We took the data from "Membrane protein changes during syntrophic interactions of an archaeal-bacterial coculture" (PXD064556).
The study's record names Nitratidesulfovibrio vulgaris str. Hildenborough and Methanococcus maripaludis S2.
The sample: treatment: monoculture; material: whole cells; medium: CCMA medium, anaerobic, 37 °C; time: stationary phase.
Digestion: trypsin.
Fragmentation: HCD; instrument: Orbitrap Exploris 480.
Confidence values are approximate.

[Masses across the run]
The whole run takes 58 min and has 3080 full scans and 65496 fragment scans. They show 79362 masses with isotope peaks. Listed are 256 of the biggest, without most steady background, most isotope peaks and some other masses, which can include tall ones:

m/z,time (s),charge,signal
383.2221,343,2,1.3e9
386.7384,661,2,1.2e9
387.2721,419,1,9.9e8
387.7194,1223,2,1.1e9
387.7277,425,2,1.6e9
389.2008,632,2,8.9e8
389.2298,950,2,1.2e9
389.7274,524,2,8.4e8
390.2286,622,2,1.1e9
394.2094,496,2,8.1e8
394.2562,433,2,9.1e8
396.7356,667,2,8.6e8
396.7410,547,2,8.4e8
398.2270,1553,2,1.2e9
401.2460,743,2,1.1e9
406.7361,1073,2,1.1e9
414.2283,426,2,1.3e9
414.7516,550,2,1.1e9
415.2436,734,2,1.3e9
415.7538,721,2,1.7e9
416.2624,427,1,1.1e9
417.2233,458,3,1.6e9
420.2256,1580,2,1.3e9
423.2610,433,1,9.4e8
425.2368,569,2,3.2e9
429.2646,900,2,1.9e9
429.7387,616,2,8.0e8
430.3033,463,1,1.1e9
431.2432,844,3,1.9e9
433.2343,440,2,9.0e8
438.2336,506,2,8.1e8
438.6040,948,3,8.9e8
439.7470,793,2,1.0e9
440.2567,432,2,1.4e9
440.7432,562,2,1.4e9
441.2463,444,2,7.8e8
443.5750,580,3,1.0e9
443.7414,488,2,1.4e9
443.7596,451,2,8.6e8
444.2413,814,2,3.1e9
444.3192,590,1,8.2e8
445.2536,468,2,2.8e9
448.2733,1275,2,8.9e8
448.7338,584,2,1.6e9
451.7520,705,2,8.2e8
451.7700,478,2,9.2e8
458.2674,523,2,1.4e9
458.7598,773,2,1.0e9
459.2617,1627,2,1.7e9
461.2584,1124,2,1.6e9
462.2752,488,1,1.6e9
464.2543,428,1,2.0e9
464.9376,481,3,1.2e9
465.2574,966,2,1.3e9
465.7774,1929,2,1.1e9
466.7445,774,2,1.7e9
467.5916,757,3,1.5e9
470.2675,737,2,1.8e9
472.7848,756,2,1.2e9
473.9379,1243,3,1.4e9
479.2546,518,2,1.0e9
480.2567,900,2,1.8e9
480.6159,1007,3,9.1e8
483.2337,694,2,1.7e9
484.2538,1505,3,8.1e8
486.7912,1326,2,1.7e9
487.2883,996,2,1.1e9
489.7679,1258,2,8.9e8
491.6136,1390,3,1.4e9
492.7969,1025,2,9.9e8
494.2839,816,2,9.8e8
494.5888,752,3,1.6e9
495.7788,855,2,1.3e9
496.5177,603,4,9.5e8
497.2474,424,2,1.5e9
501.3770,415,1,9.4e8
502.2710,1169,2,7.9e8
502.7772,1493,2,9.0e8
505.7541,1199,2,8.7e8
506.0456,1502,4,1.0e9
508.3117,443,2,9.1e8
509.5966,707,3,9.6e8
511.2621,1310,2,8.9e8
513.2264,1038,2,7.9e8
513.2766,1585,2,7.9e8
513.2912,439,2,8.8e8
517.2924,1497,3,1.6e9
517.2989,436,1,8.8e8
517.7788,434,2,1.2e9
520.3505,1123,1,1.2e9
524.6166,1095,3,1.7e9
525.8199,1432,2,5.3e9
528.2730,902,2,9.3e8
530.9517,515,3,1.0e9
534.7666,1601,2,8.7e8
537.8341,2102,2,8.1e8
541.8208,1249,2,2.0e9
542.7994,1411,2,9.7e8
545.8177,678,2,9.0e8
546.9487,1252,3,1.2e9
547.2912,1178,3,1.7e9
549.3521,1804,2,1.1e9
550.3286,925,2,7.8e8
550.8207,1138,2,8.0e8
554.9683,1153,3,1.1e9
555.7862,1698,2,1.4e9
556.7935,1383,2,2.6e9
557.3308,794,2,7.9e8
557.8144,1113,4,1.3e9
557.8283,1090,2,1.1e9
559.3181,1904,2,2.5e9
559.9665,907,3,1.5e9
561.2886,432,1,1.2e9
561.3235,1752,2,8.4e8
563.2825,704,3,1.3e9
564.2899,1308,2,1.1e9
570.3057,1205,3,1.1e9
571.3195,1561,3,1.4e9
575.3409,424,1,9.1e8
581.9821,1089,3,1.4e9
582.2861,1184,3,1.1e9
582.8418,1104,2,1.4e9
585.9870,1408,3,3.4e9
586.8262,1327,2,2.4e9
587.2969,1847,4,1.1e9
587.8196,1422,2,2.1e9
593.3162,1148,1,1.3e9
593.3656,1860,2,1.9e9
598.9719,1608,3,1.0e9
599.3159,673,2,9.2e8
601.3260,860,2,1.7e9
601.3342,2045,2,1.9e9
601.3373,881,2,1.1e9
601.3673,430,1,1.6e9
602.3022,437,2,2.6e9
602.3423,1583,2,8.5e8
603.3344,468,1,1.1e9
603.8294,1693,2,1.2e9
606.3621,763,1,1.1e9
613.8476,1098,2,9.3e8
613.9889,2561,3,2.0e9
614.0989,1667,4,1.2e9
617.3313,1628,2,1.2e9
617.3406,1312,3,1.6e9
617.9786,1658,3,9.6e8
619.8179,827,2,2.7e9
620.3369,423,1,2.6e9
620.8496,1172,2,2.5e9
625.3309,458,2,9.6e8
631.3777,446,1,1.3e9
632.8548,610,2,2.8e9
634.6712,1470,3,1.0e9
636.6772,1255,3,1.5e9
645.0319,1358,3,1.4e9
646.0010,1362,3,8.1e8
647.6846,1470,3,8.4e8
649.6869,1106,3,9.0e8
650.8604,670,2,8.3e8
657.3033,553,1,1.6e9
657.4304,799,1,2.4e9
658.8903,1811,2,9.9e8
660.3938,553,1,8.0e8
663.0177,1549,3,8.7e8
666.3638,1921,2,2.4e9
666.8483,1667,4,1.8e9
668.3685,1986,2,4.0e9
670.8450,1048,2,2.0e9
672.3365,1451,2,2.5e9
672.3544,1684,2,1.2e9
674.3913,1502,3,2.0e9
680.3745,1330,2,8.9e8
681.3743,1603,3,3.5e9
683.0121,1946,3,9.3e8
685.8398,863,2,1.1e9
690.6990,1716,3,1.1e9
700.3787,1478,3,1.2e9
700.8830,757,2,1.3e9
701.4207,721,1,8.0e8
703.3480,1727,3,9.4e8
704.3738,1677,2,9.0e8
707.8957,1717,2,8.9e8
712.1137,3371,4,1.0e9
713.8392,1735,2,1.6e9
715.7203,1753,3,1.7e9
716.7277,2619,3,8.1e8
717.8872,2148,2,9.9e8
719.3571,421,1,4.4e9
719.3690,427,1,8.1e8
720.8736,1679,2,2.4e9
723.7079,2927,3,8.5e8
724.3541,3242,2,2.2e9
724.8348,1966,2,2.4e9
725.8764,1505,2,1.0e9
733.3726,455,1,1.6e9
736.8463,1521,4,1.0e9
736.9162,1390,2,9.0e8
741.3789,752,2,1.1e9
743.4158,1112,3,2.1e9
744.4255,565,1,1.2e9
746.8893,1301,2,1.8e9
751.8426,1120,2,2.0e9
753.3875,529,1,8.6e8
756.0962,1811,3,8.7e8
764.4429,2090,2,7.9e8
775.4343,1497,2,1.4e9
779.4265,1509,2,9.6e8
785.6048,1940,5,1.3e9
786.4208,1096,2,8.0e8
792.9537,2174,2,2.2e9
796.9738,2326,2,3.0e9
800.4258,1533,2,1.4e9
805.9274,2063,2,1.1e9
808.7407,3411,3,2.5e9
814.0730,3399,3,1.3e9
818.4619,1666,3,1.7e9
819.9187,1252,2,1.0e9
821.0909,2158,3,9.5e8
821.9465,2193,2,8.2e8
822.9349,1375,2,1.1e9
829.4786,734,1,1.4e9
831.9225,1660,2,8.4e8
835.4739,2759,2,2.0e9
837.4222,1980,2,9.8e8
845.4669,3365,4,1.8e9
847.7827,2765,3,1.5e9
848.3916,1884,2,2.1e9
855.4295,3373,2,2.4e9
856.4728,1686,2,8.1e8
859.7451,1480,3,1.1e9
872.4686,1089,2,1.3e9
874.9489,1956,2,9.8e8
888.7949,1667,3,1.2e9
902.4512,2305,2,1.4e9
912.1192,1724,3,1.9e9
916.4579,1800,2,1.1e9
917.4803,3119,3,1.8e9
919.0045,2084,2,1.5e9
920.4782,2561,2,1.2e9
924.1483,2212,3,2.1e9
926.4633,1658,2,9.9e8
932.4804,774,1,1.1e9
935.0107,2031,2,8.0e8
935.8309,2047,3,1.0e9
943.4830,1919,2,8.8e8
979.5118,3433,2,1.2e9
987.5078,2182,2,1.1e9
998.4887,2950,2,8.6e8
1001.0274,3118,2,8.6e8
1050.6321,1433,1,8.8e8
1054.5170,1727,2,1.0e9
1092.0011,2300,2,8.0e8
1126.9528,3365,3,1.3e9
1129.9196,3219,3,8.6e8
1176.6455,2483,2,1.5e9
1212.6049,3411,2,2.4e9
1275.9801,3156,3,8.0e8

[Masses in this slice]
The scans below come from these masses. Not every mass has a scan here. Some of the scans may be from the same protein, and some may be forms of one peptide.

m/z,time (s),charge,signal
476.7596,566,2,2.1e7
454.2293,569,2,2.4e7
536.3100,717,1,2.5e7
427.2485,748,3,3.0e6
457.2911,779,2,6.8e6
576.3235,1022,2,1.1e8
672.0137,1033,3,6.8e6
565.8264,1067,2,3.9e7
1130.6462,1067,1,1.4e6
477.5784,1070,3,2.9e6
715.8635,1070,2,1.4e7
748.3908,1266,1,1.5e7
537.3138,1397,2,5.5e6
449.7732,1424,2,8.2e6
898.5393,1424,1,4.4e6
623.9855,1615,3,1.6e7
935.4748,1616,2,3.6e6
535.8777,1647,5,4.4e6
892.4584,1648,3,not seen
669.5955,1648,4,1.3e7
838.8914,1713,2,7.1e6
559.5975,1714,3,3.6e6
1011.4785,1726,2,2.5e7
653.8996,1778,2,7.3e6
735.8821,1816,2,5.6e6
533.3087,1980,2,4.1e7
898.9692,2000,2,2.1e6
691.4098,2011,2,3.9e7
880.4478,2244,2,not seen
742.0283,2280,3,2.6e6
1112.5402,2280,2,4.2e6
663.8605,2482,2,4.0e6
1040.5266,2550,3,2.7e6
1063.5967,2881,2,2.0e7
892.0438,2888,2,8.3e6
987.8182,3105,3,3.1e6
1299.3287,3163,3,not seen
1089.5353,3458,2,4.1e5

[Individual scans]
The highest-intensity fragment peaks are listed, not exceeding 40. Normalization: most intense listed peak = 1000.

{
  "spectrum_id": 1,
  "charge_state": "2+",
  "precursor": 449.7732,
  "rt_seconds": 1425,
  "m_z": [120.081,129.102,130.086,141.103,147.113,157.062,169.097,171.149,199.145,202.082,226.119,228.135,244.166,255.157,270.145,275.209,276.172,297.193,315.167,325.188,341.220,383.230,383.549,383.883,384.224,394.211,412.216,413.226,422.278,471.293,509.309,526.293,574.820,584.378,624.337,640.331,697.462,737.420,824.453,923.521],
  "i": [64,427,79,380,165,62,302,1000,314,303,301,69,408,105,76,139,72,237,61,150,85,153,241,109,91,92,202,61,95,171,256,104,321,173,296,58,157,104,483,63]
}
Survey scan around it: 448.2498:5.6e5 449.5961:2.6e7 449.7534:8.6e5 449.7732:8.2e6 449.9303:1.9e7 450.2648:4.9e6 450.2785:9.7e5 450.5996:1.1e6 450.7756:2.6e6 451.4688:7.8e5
Likeliest peptide: SNLINIPK (confidence 99%)
Source protein: Helix-turn-helix type 11 domain-containing protein (ehaT, Q6LX85)
Assignments: 129.102 y1-H2O | 130.086 y1-NH3 | 147.113 y1 | 202.082 b2 | 244.166 y2 | 315.167 b3 | 471.293 y4 | 584.378 y5 | 697.462 y6
Another precursor seems to contribute: VVPAGVSLDSFKK (3+, m/z 449.59): 199.145 b2 | 275.209 y2 | 422.278 y3 | 509.309 y4 | 624.337 y5 | 737.420 y6 | 824.453 y7 | 923.521 y8

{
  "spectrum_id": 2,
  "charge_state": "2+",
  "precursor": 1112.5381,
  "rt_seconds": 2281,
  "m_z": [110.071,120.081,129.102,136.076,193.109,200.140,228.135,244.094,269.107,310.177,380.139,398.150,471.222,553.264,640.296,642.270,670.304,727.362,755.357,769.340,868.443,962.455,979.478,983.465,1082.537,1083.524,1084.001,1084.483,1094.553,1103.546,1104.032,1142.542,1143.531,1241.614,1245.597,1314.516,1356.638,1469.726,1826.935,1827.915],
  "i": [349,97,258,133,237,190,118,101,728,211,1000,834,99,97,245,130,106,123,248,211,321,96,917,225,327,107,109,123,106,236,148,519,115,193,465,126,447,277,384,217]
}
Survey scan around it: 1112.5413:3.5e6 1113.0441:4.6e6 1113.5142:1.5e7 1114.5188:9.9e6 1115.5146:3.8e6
Likeliest peptide: HMEPFLIDVYPIESNEYK (confidence 99%)
Source protein: Helix-turn-helix transcriptional regulator (H0S71_07855, A0A8T3W890)
Assignments: 110.071 immonium H | 120.081 immonium F | 129.102 y1-H2O | 136.076 immonium Y | 244.094 NE internal | 269.107 b2 | 310.177 y2 | 380.139 b3-H2O | 398.150 b3 | 553.264 y4 | 640.296 y5 | 642.270 b5 | 670.304 y11-NH3(2+) | 727.362 a6 | 755.357 b6 | 769.340 y6 | 868.443 b7 | 962.455 y8-NH3 | 979.478 y8 | 983.465 b8 | 1082.537 b9 | 1104.032 p-NH3(2+) | 1142.542 y9 | 1241.614 y10 | 1245.597 b10 | 1356.638 y11 | 1469.726 y12 | 1826.935 y15

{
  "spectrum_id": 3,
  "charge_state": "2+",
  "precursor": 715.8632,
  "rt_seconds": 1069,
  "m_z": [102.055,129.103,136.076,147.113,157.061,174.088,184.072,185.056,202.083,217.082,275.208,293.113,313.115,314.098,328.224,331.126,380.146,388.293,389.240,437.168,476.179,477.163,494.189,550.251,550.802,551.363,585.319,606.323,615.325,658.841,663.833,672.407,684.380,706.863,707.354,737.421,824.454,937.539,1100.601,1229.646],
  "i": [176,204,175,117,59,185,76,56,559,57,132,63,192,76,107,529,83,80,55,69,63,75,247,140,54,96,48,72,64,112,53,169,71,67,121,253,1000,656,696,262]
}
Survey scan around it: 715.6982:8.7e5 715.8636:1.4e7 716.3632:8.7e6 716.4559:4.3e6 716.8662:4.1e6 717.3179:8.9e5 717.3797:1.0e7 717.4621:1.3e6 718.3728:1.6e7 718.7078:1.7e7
Likeliest peptide: NSEYISGEYLKK (confidence 99%)
Source protein: Helix-turn-helix type 11 domain-containing protein (ehaT, Q6LX85)
Assignments: 102.055 immonium E | 129.103 y1-H2O | 136.076 immonium Y | 147.113 y1 | 174.088 a2 | 184.072 b2-H2O | 185.056 b2-NH3 | 202.083 b2 | 217.082 SE internal | 275.208 y2 | 293.113 EY internal | 313.115 b3-H2O | 314.098 b3-NH3 | 331.126 b3 | 380.146 SEY internal | 388.293 y3 | 437.168 SGEY internal | 476.179 b4-H2O | 477.163 b4-NH3 | 494.189 b4 | 550.802 y9(2+) | 606.323 y10-H2O(2+) | 615.325 y10(2+) | 658.841 y11(2+) | 706.863 p-H2O(2+) | 707.354 p-NH3(2+) | 737.421 y6 | 824.454 y7 | 937.539 y8 | 1100.601 y9 | 1229.646 y10

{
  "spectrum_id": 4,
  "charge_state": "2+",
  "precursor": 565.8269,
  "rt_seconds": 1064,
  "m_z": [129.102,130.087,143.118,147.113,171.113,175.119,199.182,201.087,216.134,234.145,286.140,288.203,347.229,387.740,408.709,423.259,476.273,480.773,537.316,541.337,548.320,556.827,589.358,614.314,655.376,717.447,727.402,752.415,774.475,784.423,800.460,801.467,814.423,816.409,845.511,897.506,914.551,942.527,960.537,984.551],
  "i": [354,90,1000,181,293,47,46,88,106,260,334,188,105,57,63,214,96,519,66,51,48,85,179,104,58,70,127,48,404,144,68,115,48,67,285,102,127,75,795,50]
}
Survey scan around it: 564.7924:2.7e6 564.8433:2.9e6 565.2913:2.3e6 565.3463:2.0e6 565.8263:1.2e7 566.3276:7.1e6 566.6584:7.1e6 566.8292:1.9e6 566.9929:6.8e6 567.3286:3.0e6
Likeliest peptide: GIDAGKLEISK (confidence 99%)
Source protein: NADP oxidoreductase, coenzyme F420-dependent (MMP1550, Q6LX04)
Assignments: 129.102 y1-H2O | 130.087 y1-NH3 | 143.118 a2 | 147.113 y1 | 171.113 b2 | 216.134 y2-H2O | 234.145 y2 | 286.140 b3 | 347.229 y3 | 387.740 y7(2+) | 423.259 y8(2+) | 476.273 y4 | 480.773 y9(2+) | 537.316 y10(2+) | 589.358 y5 | 655.376 b7 | 717.447 y6 | 774.475 y7 | 784.423 b8 | 845.511 y8 | 897.506 b9 | 942.527 y9-H2O | 960.537 y9

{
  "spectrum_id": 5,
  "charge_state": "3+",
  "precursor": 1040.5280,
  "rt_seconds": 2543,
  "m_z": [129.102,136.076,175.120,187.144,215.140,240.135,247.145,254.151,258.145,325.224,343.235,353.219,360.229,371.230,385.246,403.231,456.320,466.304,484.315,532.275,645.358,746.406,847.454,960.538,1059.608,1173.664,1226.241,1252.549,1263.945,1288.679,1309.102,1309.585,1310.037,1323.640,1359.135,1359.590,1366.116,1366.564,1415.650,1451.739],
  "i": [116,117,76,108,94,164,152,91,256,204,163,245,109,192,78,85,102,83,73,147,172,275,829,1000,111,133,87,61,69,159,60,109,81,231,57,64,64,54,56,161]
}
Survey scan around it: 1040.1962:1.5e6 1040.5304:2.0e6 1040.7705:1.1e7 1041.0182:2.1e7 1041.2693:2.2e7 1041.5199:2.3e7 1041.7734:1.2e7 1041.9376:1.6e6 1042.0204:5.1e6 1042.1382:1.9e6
Likeliest peptide: no confident match
Some peaks fit a peptide that may have been co-isolated: VGTIITATGYDEFDATKKEEYGYGVYDNVITTLEVER (4+, m/z 1040.77): 175.120 y1 | 258.145 b3 | 371.230 b4 | 403.231 y3 | 484.315 b5 | 532.275 y4 | 645.358 y5 | 746.406 y6 | 847.454 y7 | 960.538 y8 | 1059.608 y9 | 1288.679 y11 | 1451.739 y12

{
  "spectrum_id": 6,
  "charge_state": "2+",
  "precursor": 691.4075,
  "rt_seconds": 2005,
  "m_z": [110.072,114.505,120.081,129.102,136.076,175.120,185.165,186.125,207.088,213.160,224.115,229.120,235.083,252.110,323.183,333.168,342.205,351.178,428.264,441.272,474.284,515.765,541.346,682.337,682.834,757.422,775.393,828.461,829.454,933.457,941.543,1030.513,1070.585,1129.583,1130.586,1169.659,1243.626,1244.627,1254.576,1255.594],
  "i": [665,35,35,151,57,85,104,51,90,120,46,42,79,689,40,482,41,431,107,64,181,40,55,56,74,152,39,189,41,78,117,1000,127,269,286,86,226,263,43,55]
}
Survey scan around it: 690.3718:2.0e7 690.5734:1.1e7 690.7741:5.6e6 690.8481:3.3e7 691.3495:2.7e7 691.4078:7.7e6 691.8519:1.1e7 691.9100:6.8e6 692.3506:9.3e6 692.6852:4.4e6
Likeliest peptide: VIVELASEIPGVR (confidence 99%)
Source protein: NADP oxidoreductase, coenzyme F420-dependent (MMP1550, Q6LX04)
Assignments: 175.120 y1 | 185.165 a2 | 213.160 b2 | 428.264 y4 | 441.272 b4 | 541.346 y5 | 757.422 y7 | 828.461 y8 | 941.543 y9 | 1070.585 y10 | 1169.659 y11

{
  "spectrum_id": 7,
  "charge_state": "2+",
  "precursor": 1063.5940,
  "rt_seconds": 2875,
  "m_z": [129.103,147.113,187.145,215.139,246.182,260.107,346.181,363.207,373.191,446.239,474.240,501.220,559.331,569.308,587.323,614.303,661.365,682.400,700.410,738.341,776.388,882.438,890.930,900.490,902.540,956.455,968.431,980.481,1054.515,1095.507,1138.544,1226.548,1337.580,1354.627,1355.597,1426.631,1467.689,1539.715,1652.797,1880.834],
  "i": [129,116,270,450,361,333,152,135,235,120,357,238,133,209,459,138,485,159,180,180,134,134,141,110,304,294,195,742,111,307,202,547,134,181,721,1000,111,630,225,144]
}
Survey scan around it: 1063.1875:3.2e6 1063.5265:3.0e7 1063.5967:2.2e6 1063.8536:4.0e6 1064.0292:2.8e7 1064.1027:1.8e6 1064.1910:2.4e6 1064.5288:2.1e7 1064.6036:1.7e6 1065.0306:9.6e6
Likeliest peptide: LIENLENGDLIPSLTPLFK (confidence 60%)
Source protein: Helix-turn-helix transcriptional regulator (H0S71_07855, A0A8T3W890), if the peptide is right
Assignments: 129.103 y1-H2O | 147.113 y1 | 902.540 y8 | 980.481 b9-H2O
Another precursor seems to contribute: TLMQLLAEMDGFDSRGDVK (2+, m/z 1063.53): 215.139 b2 | 246.182 y2 | 346.181 b3 | 474.240 b4 | 587.323 b5 | 661.365 y6 | 700.410 b6 | 776.388 y7 | 900.490 b8 | 1095.507 y10 | 1226.548 y11 | 1355.597 y12 | 1426.631 y13 | 1539.715 y14 | 1652.797 y15

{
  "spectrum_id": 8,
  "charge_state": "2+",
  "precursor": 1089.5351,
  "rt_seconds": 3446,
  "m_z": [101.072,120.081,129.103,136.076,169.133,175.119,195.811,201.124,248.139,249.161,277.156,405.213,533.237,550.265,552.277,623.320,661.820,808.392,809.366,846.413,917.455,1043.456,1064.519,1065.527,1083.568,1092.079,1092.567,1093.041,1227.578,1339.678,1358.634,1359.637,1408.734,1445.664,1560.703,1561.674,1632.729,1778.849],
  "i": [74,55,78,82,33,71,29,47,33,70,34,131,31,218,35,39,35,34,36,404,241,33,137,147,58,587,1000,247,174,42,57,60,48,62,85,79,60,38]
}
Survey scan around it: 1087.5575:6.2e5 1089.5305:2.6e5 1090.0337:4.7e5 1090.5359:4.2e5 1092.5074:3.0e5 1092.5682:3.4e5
Likeliest peptide: not identified

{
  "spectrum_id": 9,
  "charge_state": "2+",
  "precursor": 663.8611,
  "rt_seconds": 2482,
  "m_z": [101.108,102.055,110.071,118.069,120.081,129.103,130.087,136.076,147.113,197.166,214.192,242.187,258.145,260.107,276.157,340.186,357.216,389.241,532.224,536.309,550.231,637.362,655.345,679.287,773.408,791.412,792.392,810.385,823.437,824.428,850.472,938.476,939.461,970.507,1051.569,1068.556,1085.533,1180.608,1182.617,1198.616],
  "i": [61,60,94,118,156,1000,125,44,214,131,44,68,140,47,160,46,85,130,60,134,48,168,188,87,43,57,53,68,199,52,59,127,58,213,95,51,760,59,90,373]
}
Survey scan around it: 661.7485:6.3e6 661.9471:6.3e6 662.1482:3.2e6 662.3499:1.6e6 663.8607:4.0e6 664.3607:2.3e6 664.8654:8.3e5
Likeliest peptide: KIDFWTFLEK (confidence 99%)
Source protein: Helix-turn-helix type 11 domain-containing protein (ehaT, Q6LX85)
Assignments: 101.108 a1 | 102.055 immonium E | 120.081 immonium F | 129.103 y1-H2O | 130.087 y1-NH3 | 147.113 y1 | 214.192 a2 | 242.187 b2 | 258.145 y2-H2O | 276.157 y2 | 340.186 b3-NH3 | 357.216 b3 | 389.241 y3 | 536.309 y4 | 550.231 DFWT internal | 637.362 y5 | 655.345 p-NH3(2+) | 773.408 b6-H2O | 791.412 b6 | 823.437 y6 | 938.476 b7 | 970.507 y7 | 1051.569 b8 | 1085.533 y8 | 1180.608 b9 | 1198.616 y9

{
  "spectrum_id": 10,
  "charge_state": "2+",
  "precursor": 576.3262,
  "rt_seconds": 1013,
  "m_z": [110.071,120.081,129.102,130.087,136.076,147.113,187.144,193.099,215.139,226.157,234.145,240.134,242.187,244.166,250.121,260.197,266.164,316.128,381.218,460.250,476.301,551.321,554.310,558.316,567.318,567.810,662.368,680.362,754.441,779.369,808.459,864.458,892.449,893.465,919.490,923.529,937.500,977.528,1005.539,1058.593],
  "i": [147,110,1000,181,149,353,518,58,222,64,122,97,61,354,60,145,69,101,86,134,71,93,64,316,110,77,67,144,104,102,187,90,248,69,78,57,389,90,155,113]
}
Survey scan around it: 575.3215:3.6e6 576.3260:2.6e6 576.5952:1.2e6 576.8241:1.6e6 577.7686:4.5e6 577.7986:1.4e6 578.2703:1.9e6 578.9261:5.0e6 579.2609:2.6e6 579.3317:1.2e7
Likeliest peptide: TLEKEGIFSK (confidence 90%)
Source protein: Helix-turn-helix type 11 domain-containing protein (ehaT, Q6LX85)
Assignments: 120.081 immonium F | 129.102 y1-H2O | 130.087 y1-NH3 | 147.113 y1 | 187.144 a2 | 215.139 b2 | 234.145 y2 | 381.218 y3 | 460.250 y8-H2O(2+) | 551.321 y5 | 567.318 p-H2O(2+) | 567.810 p-NH3(2+) | 680.362 y6 | 808.459 y7 | 919.490 y8-H2O | 937.500 y8

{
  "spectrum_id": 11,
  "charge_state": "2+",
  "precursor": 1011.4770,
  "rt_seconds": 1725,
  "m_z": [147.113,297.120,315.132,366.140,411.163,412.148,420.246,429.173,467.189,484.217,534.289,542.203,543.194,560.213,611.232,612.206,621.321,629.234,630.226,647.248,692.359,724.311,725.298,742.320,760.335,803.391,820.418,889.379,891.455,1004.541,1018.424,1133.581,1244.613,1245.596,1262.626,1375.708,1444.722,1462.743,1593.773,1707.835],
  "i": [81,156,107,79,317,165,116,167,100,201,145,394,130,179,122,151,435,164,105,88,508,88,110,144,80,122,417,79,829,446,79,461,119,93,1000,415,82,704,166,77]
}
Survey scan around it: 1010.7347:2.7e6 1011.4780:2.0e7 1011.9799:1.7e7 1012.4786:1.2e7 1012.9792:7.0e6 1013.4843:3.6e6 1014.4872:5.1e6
Likeliest peptide: EGQNMSIEELAQASNSSVK (confidence 99%)
Source protein: Helix-turn-helix transcriptional regulator (H0S71_07855, A0A8T3W890)
Assignments: 147.113 y1 | 297.120 b3-H2O | 315.132 b3 | 411.163 b4-H2O | 412.148 b4-NH3 | 420.246 y4 | 429.173 b4 | 534.289 y5 | 542.203 b5-H2O | 543.194 b5-NH3 | 560.213 b5 | 621.321 y6 | 629.234 b6-H2O | 630.226 b6-NH3 | 647.248 b6 | 692.359 y7 | 742.320 b7-H2O | 760.335 b7 | 803.391 y8-NH3 | 820.418 y8 | 889.379 b8 | 891.455 y9 | 1004.541 y10 | 1018.424 b9 | 1133.581 y11 | 1244.613 y12-H2O | 1245.596 y12-NH3 | 1262.626 y12 | 1375.708 y13 | 1444.722 y14-H2O | 1462.743 y14 | 1593.773 y15 | 1707.835 y16

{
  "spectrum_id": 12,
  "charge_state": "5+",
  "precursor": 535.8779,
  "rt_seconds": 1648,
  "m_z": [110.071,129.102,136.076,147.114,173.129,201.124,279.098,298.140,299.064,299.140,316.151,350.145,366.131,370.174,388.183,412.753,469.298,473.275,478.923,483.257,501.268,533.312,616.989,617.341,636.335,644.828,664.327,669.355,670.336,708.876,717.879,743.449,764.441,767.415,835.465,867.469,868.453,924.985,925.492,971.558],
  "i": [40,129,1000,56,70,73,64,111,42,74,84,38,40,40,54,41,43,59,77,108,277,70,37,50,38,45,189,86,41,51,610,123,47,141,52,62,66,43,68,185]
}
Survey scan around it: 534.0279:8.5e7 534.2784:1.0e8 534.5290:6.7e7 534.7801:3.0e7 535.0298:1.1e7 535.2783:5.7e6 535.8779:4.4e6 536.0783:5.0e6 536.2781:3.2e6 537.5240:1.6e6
Likeliest peptide: KGDSIYYDSIVPHDLHAFGKDVAK (confidence 90%)
Source protein: Helix-turn-helix transcriptional regulator (H0S71_07855, A0A8T3W890)
Assignments: 110.071 immonium H | 129.102 y1-H2O | 136.076 immonium Y | 147.114 y1 | 201.124 y2-NH3 | 279.098 YD internal | 298.140 DSI-H2O internal | 316.151 DSI internal | 350.145 PHD internal | 366.131 YDS internal | 370.174 b4-H2O | 388.183 b4 | 473.275 a5 | 478.923 y13(3+) | 483.257 b5-H2O | 501.268 b5 | 616.989 y17(3+) | 636.335 a6 | 664.327 b6 | 669.355 y12(2+) | 708.876 y13-H2O(2+) | 717.879 y13(2+) | 764.441 y7 | 767.415 y14(2+) | 835.465 y8 | 867.469 y16(2+) | 924.985 y17(2+) | 925.492 y17(2+)+i

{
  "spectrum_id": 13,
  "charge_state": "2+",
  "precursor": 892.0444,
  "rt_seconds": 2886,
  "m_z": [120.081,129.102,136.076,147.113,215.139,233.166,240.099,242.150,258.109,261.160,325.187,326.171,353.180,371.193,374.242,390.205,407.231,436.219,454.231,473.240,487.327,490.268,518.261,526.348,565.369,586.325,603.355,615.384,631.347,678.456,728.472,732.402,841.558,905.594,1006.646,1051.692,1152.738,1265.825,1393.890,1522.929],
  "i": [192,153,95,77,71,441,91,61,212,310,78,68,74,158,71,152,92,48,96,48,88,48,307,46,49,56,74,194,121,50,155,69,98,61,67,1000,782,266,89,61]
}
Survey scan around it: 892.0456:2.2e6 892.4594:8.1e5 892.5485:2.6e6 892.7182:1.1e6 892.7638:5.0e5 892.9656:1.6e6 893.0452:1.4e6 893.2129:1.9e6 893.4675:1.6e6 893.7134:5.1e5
Likeliest peptide: FIEQITPLLIQLNIK (confidence 99%)
Source protein: NADP oxidoreductase, coenzyme F420-dependent (MMP1550, Q6LX04)
Assignments: 120.081 immonium F | 129.102 y1-H2O | 147.113 y1 | 215.139 IT internal | 233.166 a2 | 240.099 EQ-H2O internal | 242.150 QI internal | 258.109 EQ internal | 261.160 b2 | 371.193 IEQ internal | 374.242 y3 | 390.205 b3 | 487.327 y4 | 490.268 a4 | 518.261 b4 | 526.348 y9(2+) | 603.355 a5 | 615.384 y5 | 631.347 b5 | 678.456 PLLIQL internal | 728.472 y6 | 732.402 b6 | 841.558 y7 | 1051.692 y9 | 1152.738 y10 | 1265.825 y11 | 1393.890 y12 | 1522.929 y13

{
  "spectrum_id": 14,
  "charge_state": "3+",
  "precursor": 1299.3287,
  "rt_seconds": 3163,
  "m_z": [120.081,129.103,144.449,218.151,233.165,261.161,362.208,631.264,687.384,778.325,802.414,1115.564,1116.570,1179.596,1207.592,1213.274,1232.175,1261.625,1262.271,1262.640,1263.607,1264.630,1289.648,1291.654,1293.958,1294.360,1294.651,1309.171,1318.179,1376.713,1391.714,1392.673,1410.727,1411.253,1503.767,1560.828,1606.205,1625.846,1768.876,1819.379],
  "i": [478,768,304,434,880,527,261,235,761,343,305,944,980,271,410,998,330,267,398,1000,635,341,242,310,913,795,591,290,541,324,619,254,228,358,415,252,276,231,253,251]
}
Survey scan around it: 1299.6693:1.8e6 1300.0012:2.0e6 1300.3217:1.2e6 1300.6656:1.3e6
Likeliest peptide: no peptide assigned

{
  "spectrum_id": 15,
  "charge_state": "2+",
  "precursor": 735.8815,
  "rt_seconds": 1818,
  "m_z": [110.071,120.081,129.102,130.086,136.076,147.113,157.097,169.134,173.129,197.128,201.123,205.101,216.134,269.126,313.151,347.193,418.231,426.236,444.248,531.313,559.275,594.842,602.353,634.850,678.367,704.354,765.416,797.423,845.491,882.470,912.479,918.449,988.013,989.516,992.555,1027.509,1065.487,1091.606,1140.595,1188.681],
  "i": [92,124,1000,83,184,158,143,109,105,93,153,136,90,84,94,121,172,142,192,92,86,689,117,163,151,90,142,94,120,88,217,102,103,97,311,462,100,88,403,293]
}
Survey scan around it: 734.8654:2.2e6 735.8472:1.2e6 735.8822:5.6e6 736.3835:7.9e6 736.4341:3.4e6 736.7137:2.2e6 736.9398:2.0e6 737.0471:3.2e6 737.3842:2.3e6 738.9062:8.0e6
Likeliest peptide: DSKLDFYALAAEK (confidence 99%)
Source protein: Helix-turn-helix transcriptional regulator (H0S71_07855, A0A8T3W890)
Assignments: 120.081 immonium F | 129.102 y1-H2O | 130.086 y1-NH3 | 136.076 immonium Y | 147.113 y1 | 216.134 SK internal | 313.151 b3-H2O | 347.193 y3 | 418.231 y4 | 426.236 b4-H2O | 444.248 b4 | 531.313 y5 | 559.275 b5 | 602.353 y6 | 634.850 y11(2+) | 678.367 y12(2+) | 765.416 y7 | 912.479 y8 | 1027.509 y9 | 1140.595 y10

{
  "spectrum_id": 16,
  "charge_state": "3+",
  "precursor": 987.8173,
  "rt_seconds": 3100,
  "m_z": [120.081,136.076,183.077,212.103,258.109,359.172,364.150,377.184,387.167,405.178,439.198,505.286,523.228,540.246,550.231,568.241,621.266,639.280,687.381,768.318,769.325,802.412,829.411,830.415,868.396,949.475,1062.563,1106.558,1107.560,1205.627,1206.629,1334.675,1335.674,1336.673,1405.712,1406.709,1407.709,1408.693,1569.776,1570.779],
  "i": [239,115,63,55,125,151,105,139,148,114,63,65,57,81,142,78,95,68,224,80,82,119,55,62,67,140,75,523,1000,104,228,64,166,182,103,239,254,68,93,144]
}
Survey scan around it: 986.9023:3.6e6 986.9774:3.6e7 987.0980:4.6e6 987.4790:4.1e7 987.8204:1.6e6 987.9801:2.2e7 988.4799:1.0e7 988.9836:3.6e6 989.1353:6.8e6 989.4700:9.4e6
Likeliest peptide: no peptide assigned
Some peaks fit a peptide that may have been co-isolated: EAGFYAEVPEDLFNLMK (2+, m/z 986.98): 258.109 b3 | 405.178 b4 | 568.241 b5 | 639.280 b6 | 768.318 b7 | 1106.558 y9 | 1205.627 y10 | 1334.675 y11 | 1405.712 y12

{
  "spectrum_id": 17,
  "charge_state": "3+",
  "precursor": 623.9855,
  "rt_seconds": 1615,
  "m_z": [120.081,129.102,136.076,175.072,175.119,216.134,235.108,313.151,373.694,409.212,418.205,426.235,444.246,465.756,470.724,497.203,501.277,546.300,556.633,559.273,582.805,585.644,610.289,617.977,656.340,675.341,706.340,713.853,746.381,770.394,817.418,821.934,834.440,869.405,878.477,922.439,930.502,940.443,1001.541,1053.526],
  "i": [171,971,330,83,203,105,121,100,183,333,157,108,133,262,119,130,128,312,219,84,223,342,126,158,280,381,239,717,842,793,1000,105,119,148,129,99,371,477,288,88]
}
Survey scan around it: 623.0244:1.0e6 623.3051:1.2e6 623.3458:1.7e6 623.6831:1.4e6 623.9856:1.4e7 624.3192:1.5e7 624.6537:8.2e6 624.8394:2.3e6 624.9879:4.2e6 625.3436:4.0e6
Relative to scan 15, this peptide measures about 399.19 Da heavier. Shared peaks include scan 15's b4 and b5. Shifted by that mass: that scan's y1 to 546.300 (y4 here), y3 to 746.381 (y6 here), y4 to 817.418 (y7 here), y5 to 930.502 (y8 here), y6 to 1001.541 (y9 here).
Likeliest peptide: DSKLDFYALAAEKQDR (confidence 99%)
Source protein: Helix-turn-helix transcriptional regulator (H0S71_07855, A0A8T3W890)
Assignments: 120.081 immonium F | 136.076 immonium Y | 175.072 a2 | 175.119 y1 | 216.134 SK internal | 235.108 YA internal | 313.151 b3-H2O | 373.694 y6(2+) | 409.212 y7(2+) | 418.205 y3 | 426.235 b4-H2O | 444.246 b4 | 465.756 y8(2+) | 470.724 b8(2+) | 497.203 DFYA internal | 501.277 y9(2+) | 546.300 y4 | 556.633 y14(3+) | 559.273 b5 | 582.805 y10(2+) | 585.644 y15(3+) | 617.977 p-H2O(3+) | 656.340 y11(2+) | 675.341 y5 | 706.340 b6 | 713.853 y12(2+) | 746.381 y6 | 770.394 y13(2+) | 817.418 y7 | 834.440 y14(2+) | 869.405 b7 | 922.439 b8-H2O | 930.502 y8 | 940.443 b8 | 1001.541 y9 | 1053.526 b9

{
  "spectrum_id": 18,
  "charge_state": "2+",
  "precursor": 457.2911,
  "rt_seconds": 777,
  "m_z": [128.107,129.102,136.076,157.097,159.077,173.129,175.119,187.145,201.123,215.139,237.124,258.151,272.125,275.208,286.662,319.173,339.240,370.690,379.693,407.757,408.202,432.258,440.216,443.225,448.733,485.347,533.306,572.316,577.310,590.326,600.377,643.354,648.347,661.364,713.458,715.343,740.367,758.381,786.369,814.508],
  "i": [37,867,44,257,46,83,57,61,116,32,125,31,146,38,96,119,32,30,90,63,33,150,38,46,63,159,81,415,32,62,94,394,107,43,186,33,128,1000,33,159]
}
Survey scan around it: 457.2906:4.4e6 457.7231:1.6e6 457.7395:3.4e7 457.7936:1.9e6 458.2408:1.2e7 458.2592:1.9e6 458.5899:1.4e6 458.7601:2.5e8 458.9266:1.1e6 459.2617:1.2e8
Likeliest peptide: VTIDPIKK (confidence 99%)
Source protein: peptidylprolyl isomerase (ppiB, Q6LY63)
Assignments: 129.102 y1-H2O | 173.129 a2 | 201.123 b2 | 275.208 y2 | 407.757 y7(2+) | 485.347 y4 | 600.377 y5 | 713.458 y6 | 814.508 y7

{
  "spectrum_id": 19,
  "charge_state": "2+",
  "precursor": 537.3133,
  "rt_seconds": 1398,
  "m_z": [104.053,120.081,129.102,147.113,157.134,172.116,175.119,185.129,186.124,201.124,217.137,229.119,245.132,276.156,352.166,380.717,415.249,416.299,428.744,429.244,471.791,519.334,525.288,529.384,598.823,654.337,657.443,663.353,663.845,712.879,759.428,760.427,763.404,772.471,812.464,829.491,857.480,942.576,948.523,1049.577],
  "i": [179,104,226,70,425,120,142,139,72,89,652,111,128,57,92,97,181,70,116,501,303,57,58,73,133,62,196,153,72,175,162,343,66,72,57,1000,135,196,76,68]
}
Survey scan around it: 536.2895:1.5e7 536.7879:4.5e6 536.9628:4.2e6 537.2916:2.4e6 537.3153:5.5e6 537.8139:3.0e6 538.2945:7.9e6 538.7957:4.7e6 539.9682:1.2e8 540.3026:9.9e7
Likeliest peptide: no confident match

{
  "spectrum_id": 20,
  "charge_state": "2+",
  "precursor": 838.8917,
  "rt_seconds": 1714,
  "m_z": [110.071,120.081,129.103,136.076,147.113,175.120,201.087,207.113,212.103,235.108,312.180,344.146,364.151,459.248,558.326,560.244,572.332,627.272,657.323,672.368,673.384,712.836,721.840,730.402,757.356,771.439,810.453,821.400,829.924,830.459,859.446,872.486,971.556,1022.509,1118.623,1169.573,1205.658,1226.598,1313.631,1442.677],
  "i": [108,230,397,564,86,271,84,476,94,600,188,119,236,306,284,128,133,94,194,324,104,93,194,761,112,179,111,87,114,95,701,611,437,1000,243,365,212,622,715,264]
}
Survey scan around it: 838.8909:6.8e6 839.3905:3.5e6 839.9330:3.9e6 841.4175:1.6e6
Likeliest peptide: YAESGFYEGTIFHR (confidence 99%)
Source protein: peptidylprolyl isomerase (ppiB, Q6LY63)
Assignments: 110.071 immonium H | 120.081 immonium F | 136.076 immonium Y | 175.120 y1 | 201.087 AE internal | 207.113 a2 | 235.108 b2 | 312.180 y2 | 364.151 b3 | 459.248 y3 | 572.332 y4 | 657.323 y11(2+) | 673.384 y5 | 712.836 y12-H2O(2+) | 721.840 y12(2+) | 730.402 y6 | 757.356 y13(2+) | 859.446 y7 | 1022.509 y8 | 1169.573 y9 | 1226.598 y10 | 1313.631 y11 | 1442.677 y12
Another precursor seems to contribute: IDDESFVTVNPSGGLK (2+, m/z 839.42): 147.113 y1 | 344.146 b3 | 558.326 y6 | 672.368 y7 | 771.439 y8 | 872.486 y9 | 971.556 y10 | 1118.623 y11 | 1205.658 y12

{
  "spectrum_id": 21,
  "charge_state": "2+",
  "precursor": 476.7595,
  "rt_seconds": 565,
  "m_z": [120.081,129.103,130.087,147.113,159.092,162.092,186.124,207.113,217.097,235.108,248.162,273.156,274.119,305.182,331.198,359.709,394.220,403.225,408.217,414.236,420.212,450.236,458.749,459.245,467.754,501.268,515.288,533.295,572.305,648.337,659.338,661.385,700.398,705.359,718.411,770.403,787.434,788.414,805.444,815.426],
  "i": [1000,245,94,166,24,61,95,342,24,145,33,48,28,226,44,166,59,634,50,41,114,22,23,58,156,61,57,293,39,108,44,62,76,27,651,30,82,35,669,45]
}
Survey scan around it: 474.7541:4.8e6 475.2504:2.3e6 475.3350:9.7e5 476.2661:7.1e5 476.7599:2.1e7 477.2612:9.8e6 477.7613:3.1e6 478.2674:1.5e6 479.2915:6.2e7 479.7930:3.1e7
Likeliest peptide: FSGKLDGTK (confidence 99%)
Source protein: Helix-turn-helix transcriptional regulator (H0S71_07855, A0A8T3W890)
Assignments: 120.081 immonium F | 129.103 y1-H2O | 130.087 y1-NH3 | 147.113 y1 | 186.124 GK internal | 207.113 a2 | 217.097 b2-H2O | 235.108 b2 | 248.162 y2 | 273.156 SGK internal | 274.119 b3-H2O | 305.182 y3 | 331.198 y6(2+) | 359.709 y7(2+) | 394.220 y8-H2O(2+) | 403.225 y8(2+) | 414.236 GKLD internal | 420.212 y4 | 467.754 p-H2O(2+) | 533.295 y5 | 648.337 b6 | 661.385 y6 | 700.398 y7-H2O | 705.359 b7 | 718.411 y7 | 787.434 y8-H2O | 788.414 y8-NH3 | 805.444 y8

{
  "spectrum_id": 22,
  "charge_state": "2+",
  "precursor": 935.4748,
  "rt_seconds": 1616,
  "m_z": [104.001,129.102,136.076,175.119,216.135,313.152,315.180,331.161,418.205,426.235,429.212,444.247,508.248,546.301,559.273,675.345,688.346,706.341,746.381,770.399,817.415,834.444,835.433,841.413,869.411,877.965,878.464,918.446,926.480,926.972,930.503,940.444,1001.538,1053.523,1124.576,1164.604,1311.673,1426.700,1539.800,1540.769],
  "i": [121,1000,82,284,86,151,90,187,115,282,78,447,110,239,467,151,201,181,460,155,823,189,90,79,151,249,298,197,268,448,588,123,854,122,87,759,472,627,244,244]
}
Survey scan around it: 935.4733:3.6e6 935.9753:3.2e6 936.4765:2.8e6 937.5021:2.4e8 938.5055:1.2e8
Same neutral mass as scan 17, at another charge and at about the same time. The peaks in common include scan 17's y4, y5, y6, y7, y8, y9, y13(2+) and y14(2+).
Likeliest peptide: DSKLDFYALAAEKQDR (confidence 99%)
Source protein: Helix-turn-helix transcriptional regulator (H0S71_07855, A0A8T3W890)
Assignments: 136.076 immonium Y | 175.119 y1 | 216.135 SK internal | 313.152 b3-H2O | 331.161 b3 | 418.205 y3 | 426.235 b4-H2O | 444.247 b4 | 546.301 y4 | 559.273 b5 | 675.345 y5 | 706.341 b6 | 746.381 y6 | 770.399 y13(2+) | 817.415 y7 | 834.444 y14(2+) | 841.413 a7 | 869.411 b7 | 877.965 y15(2+) | 878.464 y15(2+)+i | 930.503 y8 | 940.444 b8 | 1001.538 y9 | 1053.523 b9 | 1124.576 b10 | 1164.604 y10 | 1311.673 y11 | 1426.700 y12 | 1539.800 y13

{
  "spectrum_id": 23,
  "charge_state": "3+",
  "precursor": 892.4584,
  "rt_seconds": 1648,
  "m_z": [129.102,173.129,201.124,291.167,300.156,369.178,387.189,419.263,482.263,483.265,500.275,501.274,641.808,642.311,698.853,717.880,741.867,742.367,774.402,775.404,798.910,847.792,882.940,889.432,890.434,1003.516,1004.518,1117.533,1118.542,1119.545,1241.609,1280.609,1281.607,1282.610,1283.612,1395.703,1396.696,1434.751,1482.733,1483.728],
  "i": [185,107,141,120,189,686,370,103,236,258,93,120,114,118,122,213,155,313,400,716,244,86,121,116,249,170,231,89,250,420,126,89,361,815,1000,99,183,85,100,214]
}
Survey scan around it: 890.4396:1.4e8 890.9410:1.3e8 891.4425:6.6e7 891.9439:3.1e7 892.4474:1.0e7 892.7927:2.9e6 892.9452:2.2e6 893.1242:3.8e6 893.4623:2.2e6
Likeliest peptide: KGDSIYYDSIVPHDLHAFGKDVAK (confidence 60%)
Source protein: Helix-turn-helix transcriptional regulator (H0S71_07855, A0A8T3W890), if the peptide is right
Assignments: 129.102 y1-H2O | 201.124 y2-NH3 | 483.265 b5-H2O | 501.274 b5 | 717.880 y13(2+) | 1241.609 b11 | 1434.751 y13

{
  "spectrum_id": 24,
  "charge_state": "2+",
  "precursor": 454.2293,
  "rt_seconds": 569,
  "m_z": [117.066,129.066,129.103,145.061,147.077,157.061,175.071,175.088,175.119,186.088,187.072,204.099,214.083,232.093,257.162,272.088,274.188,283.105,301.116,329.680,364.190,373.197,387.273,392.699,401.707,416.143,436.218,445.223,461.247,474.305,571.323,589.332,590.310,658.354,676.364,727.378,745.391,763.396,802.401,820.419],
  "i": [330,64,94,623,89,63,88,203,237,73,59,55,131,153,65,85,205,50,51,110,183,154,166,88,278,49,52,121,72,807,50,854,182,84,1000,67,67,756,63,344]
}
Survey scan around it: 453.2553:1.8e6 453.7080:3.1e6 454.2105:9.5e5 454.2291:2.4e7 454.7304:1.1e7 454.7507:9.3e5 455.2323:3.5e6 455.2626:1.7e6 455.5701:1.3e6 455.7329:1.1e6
Likeliest peptide: SGSSDSIVR (confidence 99%)
Source protein: Helix-turn-helix transcriptional regulator (H0S71_07855, A0A8T3W890)
Assignments: 117.066 a2 | 145.061 b2 | 147.077 SS-CO internal | 157.061 SS-H2O internal | 175.071 SS internal | 175.119 y1 | 204.099 a3 | 214.083 b3-H2O | 232.093 b3 | 257.162 y2-NH3 | 274.188 y2 | 301.116 b4-H2O | 329.680 y6-H2O(2+) | 373.197 y7-H2O(2+) | 387.273 y3 | 401.707 y8-H2O(2+) | 416.143 b5-H2O | 445.223 p-H2O(2+) | 474.305 y4 | 571.323 y5-H2O | 589.332 y5 | 658.354 y6-H2O | 676.364 y6 | 745.391 y7-H2O | 763.396 y7 | 802.401 y8-H2O | 820.419 y8

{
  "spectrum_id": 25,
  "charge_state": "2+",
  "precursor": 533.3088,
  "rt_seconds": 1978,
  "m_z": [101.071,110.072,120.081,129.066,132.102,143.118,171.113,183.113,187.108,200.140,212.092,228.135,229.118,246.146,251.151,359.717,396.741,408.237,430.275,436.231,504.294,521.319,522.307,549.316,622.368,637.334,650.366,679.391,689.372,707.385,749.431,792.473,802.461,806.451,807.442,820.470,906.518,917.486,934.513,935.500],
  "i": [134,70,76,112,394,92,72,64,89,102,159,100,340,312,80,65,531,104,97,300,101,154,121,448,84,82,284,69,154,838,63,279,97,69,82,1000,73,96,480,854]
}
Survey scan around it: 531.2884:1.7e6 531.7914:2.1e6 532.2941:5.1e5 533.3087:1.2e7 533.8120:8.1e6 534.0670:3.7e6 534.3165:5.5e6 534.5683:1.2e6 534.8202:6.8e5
Likeliest peptide: GAGIHITGLNL (confidence 75%); alternatively GAGIHITGLNI (confidence 25%)
The I/L forms fit the peaks equally well.
Source protein: NADP oxidoreductase, coenzyme F420-dependent (MMP1550, Q6LX04)
Assignments (first sequence): 101.071 a2 | 110.072 immonium H | 129.066 b2 | 132.102 y1 | 143.118 GI-CO internal | 171.113 GI internal | 228.135 y2-H2O | 229.118 y2-NH3 | 246.146 y2 | 251.151 IH internal | 408.237 a5 | 436.231 b5 | 521.319 a6 | 549.316 b6 | 622.368 a7 | 650.366 b7 | 679.391 a8 | 689.372 b8-H2O | 707.385 b8 | 749.431 y7-H2O | 792.473 a9 | 802.461 b9-H2O | 820.470 b9 | 906.518 a10 | 917.486 b10-NH3 | 934.513 b10

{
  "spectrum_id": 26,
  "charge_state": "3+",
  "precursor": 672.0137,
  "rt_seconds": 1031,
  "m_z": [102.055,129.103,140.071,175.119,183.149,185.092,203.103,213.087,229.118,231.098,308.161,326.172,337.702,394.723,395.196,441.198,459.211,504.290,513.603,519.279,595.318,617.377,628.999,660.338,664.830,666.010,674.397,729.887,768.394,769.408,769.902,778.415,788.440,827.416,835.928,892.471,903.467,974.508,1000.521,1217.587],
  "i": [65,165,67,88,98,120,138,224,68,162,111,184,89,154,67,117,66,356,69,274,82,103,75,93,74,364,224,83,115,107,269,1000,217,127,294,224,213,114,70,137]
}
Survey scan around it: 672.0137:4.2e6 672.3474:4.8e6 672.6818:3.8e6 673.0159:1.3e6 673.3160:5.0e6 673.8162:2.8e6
Likeliest peptide: ETLDPIKNEADNGLSNKR (confidence 50%); alternatively ETIDPIKNEADNGLSNKR (confidence 50%)
The I/L forms fit the peaks equally well.
Source protein: peptidylprolyl isomerase (ppiB, Q6LY63)
Assignments (first sequence): 102.055 a1 | 175.119 y1 | 203.103 a2 | 213.087 b2-H2O | 229.118 LD internal | 231.098 b2 | 326.172 b3-H2O | 337.702 y6(2+) | 394.723 y7(2+) | 441.198 b4-H2O | 459.211 b4 | 504.290 y4 | 595.318 y16(3+) | 617.377 y5 | 628.999 y17(3+) | 664.830 y12-NH3(2+) | 666.010 p-H2O(3+) | 674.397 y6 | 729.887 y13(2+) | 769.408 y14-H2O(2+) | 769.902 y14-NH3(2+) | 778.415 y14(2+) | 788.440 y7 | 827.416 y15-NH3(2+) | 835.928 y15(2+) | 892.471 y16(2+) | 903.467 y8 | 974.508 y9 | 1217.587 y11

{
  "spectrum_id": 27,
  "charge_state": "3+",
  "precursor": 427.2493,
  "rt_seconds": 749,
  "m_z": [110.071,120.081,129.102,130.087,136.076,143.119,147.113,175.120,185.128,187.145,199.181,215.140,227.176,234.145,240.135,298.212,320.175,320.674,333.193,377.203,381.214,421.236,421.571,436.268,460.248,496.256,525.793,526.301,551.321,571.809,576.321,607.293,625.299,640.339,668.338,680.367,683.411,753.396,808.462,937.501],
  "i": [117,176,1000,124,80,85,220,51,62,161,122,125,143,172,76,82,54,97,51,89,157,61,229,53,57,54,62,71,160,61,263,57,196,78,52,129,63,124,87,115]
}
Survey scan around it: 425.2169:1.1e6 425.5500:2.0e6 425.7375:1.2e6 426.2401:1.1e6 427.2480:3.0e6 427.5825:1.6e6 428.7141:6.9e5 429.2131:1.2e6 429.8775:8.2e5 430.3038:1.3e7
Relative to scan 10, this peptide measures about 128.09 Da heavier. Recurring here: that scan's y1, y2, y3, y5, y6, y7 and y8.
Likeliest peptide: KTLEKEGIFSK (confidence 99%)
Source protein: Helix-turn-helix type 11 domain-containing protein (ehaT, Q6LX85)
Assignments: 120.081 immonium F | 129.102 y1-H2O | 130.087 y1-NH3 | 147.113 y1 | 234.145 y2 | 381.214 y3 | 421.571 p-NH3(3+) | 460.248 y8-H2O(2+) | 525.793 y9(2+) | 551.321 y5 | 576.321 y10(2+) | 680.367 y6 | 808.462 y7 | 937.501 y8

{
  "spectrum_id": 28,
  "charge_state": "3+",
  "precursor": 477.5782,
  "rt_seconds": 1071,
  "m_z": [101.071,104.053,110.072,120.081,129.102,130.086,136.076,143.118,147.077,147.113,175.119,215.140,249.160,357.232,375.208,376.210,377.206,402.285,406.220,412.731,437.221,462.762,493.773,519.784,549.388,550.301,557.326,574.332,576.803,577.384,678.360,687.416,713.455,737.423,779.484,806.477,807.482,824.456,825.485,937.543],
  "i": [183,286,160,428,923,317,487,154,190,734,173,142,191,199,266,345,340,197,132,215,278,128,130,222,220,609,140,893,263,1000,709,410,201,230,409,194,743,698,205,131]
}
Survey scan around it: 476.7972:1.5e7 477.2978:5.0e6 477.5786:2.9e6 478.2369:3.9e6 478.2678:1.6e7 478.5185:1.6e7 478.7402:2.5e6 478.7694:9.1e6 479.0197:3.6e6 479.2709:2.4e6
Same neutral mass as scan 3, at another charge and at about the same time. The peaks in common include scan 3's y1, y6, y7 and y8.
Likeliest peptide: NSEYISGEYLKK (confidence 90%)
Source protein: Helix-turn-helix type 11 domain-containing protein (ehaT, Q6LX85)
Assignments: 129.102 y1-H2O | 130.086 y1-NH3 | 136.076 immonium Y | 147.113 y1 | 412.731 y7(2+) | 737.423 y6 | 824.456 y7 | 937.543 y8

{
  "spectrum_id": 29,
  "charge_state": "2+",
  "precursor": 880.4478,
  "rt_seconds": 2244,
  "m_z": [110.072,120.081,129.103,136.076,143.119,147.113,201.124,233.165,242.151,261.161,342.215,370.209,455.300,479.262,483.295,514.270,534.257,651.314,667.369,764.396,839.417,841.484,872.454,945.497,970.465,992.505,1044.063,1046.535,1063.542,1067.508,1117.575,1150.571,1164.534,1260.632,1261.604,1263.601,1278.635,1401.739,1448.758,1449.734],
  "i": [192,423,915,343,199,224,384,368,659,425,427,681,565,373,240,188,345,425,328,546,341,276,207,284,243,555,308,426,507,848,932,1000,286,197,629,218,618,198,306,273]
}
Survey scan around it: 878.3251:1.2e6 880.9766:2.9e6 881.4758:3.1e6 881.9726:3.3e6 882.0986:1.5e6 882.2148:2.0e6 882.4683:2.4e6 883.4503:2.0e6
Likeliest peptide: none found

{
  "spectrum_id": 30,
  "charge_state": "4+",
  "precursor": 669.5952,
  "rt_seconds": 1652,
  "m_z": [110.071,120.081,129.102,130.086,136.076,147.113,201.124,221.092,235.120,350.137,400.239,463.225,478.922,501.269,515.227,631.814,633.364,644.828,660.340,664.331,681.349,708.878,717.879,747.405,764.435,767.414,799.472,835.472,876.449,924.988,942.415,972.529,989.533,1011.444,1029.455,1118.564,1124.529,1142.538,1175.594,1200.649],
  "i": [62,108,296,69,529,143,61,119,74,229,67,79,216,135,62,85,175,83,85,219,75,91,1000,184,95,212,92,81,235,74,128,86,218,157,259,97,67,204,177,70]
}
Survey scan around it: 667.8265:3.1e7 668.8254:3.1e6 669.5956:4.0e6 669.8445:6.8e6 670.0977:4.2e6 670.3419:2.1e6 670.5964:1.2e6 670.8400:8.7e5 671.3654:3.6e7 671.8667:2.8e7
Same neutral mass as scan 12, in a different charge state and at about the same time. The peaks in common include scan 12's b6, y1, y7, y8, y13(2+), y13(3+), y14(2+) and y17(2+).
Likeliest peptide: KGDSIYYDSIVPHDLHAFGKDVAK (confidence 99%)
Source protein: Helix-turn-helix transcriptional regulator (H0S71_07855, A0A8T3W890)
Assignments: 110.071 immonium H | 120.081 immonium F | 129.102 y1-H2O | 130.086 y1-NH3 | 136.076 immonium Y | 147.113 y1 | 201.124 y2-NH3 | 235.120 PH internal | 478.922 y13(3+) | 501.269 b5 | 515.227 b9(2+) | 664.331 b6 | 708.878 y13-H2O(2+) | 717.879 y13(2+) | 747.405 y7-NH3 | 764.435 y7 | 767.414 y14(2+) | 835.472 y8 | 924.988 y17(2+) | 942.415 b8 | 972.529 y9 | 1011.444 b9-H2O | 1029.455 b9 | 1124.529 b10-H2O | 1142.538 b10 | 1200.649 y11

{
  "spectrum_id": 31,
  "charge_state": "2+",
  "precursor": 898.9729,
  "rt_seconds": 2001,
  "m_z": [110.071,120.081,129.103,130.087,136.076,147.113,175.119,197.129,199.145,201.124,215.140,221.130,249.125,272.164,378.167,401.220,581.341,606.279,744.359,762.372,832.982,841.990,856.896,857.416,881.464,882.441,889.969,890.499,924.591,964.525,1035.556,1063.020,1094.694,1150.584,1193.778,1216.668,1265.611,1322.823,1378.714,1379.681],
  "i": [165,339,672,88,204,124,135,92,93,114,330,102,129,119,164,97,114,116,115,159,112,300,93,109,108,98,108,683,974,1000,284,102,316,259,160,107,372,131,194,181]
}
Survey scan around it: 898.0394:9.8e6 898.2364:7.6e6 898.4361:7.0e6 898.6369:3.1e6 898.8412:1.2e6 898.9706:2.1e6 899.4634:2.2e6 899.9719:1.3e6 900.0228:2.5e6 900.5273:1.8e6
Likeliest peptide: LGTFLDDAPQN[-17.0265]GPVLTR (confidence 25%); alternatively LGTFLDDAPQ[-17.0265]NGPVLTR (confidence 10%)
Positional isomers that this scan does not fully resolve.
Source protein: Helix-turn-helix transcriptional regulator (H0S71_07855, A0A8T3W890), if the peptide is right
Assignments (first sequence): 120.081 immonium F | 175.119 y1 | 272.164 b3 | 401.220 b4-H2O | 744.359 b7-H2O | 762.372 b7 | 889.969 p-H2O(2+) | 964.525 y9 | 1035.556 y10 | 1150.584 y11 | 1265.611 y12 | 1378.714 y13

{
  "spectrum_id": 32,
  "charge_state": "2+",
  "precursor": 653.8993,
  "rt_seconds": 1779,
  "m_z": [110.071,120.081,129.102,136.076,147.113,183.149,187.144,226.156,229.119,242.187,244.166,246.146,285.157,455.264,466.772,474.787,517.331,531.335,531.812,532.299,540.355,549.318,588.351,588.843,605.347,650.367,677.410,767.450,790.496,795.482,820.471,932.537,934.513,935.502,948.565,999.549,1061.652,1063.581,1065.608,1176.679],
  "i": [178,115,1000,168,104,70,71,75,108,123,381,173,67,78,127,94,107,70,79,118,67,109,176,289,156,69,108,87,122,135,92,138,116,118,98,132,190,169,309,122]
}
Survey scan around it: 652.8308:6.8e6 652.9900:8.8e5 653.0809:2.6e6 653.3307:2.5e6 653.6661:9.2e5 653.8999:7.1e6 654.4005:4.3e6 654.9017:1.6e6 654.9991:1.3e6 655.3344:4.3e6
Likeliest peptide: LKGAGIHITGLNL (confidence 70%); alternatively LKGAGIHITGLNI (confidence 25%)
The I/L forms fit the peaks equally well.
Source protein: NADP oxidoreductase, coenzyme F420-dependent (MMP1550, Q6LX04)
Assignments (first sequence): 110.071 immonium H | 229.119 y2-NH3 | 242.187 b2 | 246.146 y2 | 285.157 GLN internal | 474.787 b10(2+) | 540.355 b6 | 588.351 b12(2+) | 588.843 y12-NH3(2+) | 677.410 b7 | 767.450 y7 | 790.496 b8 | 948.565 b10 | 1061.652 b11 | 1065.608 y11 | 1176.679 y12-NH3

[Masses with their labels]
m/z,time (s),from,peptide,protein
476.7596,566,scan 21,FSGKLDGTK,Helix-turn-helix transcriptional regulator (A0A8T3W890)
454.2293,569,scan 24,SGSSDSIVR,Helix-turn-helix transcriptional regulator (A0A8T3W890)
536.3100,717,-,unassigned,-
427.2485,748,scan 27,KTLEKEGIFSK,ehaT
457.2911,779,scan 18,VTIDPIKK,ppiB
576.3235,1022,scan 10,TLEKEGIFSK,ehaT
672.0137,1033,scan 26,ETLDPIKNEADNGLSNKR (I or L uncertain),ppiB
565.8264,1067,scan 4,GIDAGKLEISK,"NADP oxidoreductase, coenzyme F420-dependent (Q6LX04)"
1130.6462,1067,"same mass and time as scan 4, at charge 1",GIDAGKLEISK,"NADP oxidoreductase, coenzyme F420-dependent (Q6LX04)"
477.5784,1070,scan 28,NSEYISGEYLKK,ehaT
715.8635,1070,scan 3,NSEYISGEYLKK,ehaT
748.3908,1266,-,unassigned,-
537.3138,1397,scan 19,unassigned,-
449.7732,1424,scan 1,SNLINIPK,ehaT
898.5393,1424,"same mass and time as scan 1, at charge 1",SNLINIPK,ehaT
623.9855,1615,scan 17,DSKLDFYALAAEKQDR,Helix-turn-helix transcriptional regulator (A0A8T3W890)
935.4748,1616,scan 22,DSKLDFYALAAEKQDR,Helix-turn-helix transcriptional regulator (A0A8T3W890)
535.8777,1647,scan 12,KGDSIYYDSIVPHDLHAFGKDVAK,Helix-turn-helix transcriptional regulator (A0A8T3W890)
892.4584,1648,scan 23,KGDSIYYDSIVPHDLHAFGKDVAK (uncertain),"Helix-turn-helix transcriptional regulator (A0A8T3W890), if the peptide is right"
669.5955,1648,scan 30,KGDSIYYDSIVPHDLHAFGKDVAK,Helix-turn-helix transcriptional regulator (A0A8T3W890)
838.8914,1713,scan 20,YAESGFYEGTIFHR,ppiB
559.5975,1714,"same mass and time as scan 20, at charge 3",YAESGFYEGTIFHR,ppiB
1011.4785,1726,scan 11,EGQNMSIEELAQASNSSVK,Helix-turn-helix transcriptional regulator (A0A8T3W890)
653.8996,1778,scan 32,LKGAGIHITGLNL (I or L uncertain),"NADP oxidoreductase, coenzyme F420-dependent (Q6LX04)"
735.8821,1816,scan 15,DSKLDFYALAAEK,Helix-turn-helix transcriptional regulator (A0A8T3W890)
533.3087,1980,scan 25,GAGIHITGLNL (I or L uncertain),"NADP oxidoreductase, coenzyme F420-dependent (Q6LX04)"
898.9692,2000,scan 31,LGTFLDDAPQN[-17.0265]GPVLTR (only a guess),"Helix-turn-helix transcriptional regulator (A0A8T3W890), if the peptide is right"
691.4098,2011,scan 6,VIVELASEIPGVR,"NADP oxidoreductase, coenzyme F420-dependent (Q6LX04)"
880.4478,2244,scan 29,unassigned,-
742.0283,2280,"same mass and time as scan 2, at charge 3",HMEPFLIDVYPIESNEYK,Helix-turn-helix transcriptional regulator (A0A8T3W890)
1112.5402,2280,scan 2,HMEPFLIDVYPIESNEYK,Helix-turn-helix transcriptional regulator (A0A8T3W890)
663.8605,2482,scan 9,KIDFWTFLEK,ehaT
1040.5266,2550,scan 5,unassigned,-
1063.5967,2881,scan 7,LIENLENGDLIPSLTPLFK (uncertain),"Helix-turn-helix transcriptional regulator (A0A8T3W890), if the peptide is right"
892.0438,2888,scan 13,FIEQITPLLIQLNIK,"NADP oxidoreductase, coenzyme F420-dependent (Q6LX04)"
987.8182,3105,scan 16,unassigned,-
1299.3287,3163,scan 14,unassigned,-
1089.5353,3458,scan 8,unassigned,-

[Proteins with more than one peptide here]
- Scans 1, 3, 9, 10, 27 and 28: 5 peptides of Helix-turn-helix type 11 domain-containing protein (ehaT, Q6LX85). These scans cover residues 2-9, 13-22 and 62-84 of its 131 residues.
- Scans 2, 11, 12, 15, 17, 21, 22, 24 and 30: 7 peptides of Helix-turn-helix transcriptional regulator (H0S71_07855, A0A8T3W890). These scans cover residues 16-34, 79-130 and 160-183 of its 192 residues. Scans 7, 23 and 31 may belong here too.
- Scans 4, 6, 13, 25 and 32: 5 peptides of NADP oxidoreductase, coenzyme F420-dependent (MMP1550, Q6LX04). These scans cover residues 170-208 and 211-223 of its 223 residues.
- Scans 18, 20 and 26: 3 peptides of peptidylprolyl isomerase (ppiB, Q6LY63). These scans cover residues 68-81, 101-118 and 196-203 of its 203 residues.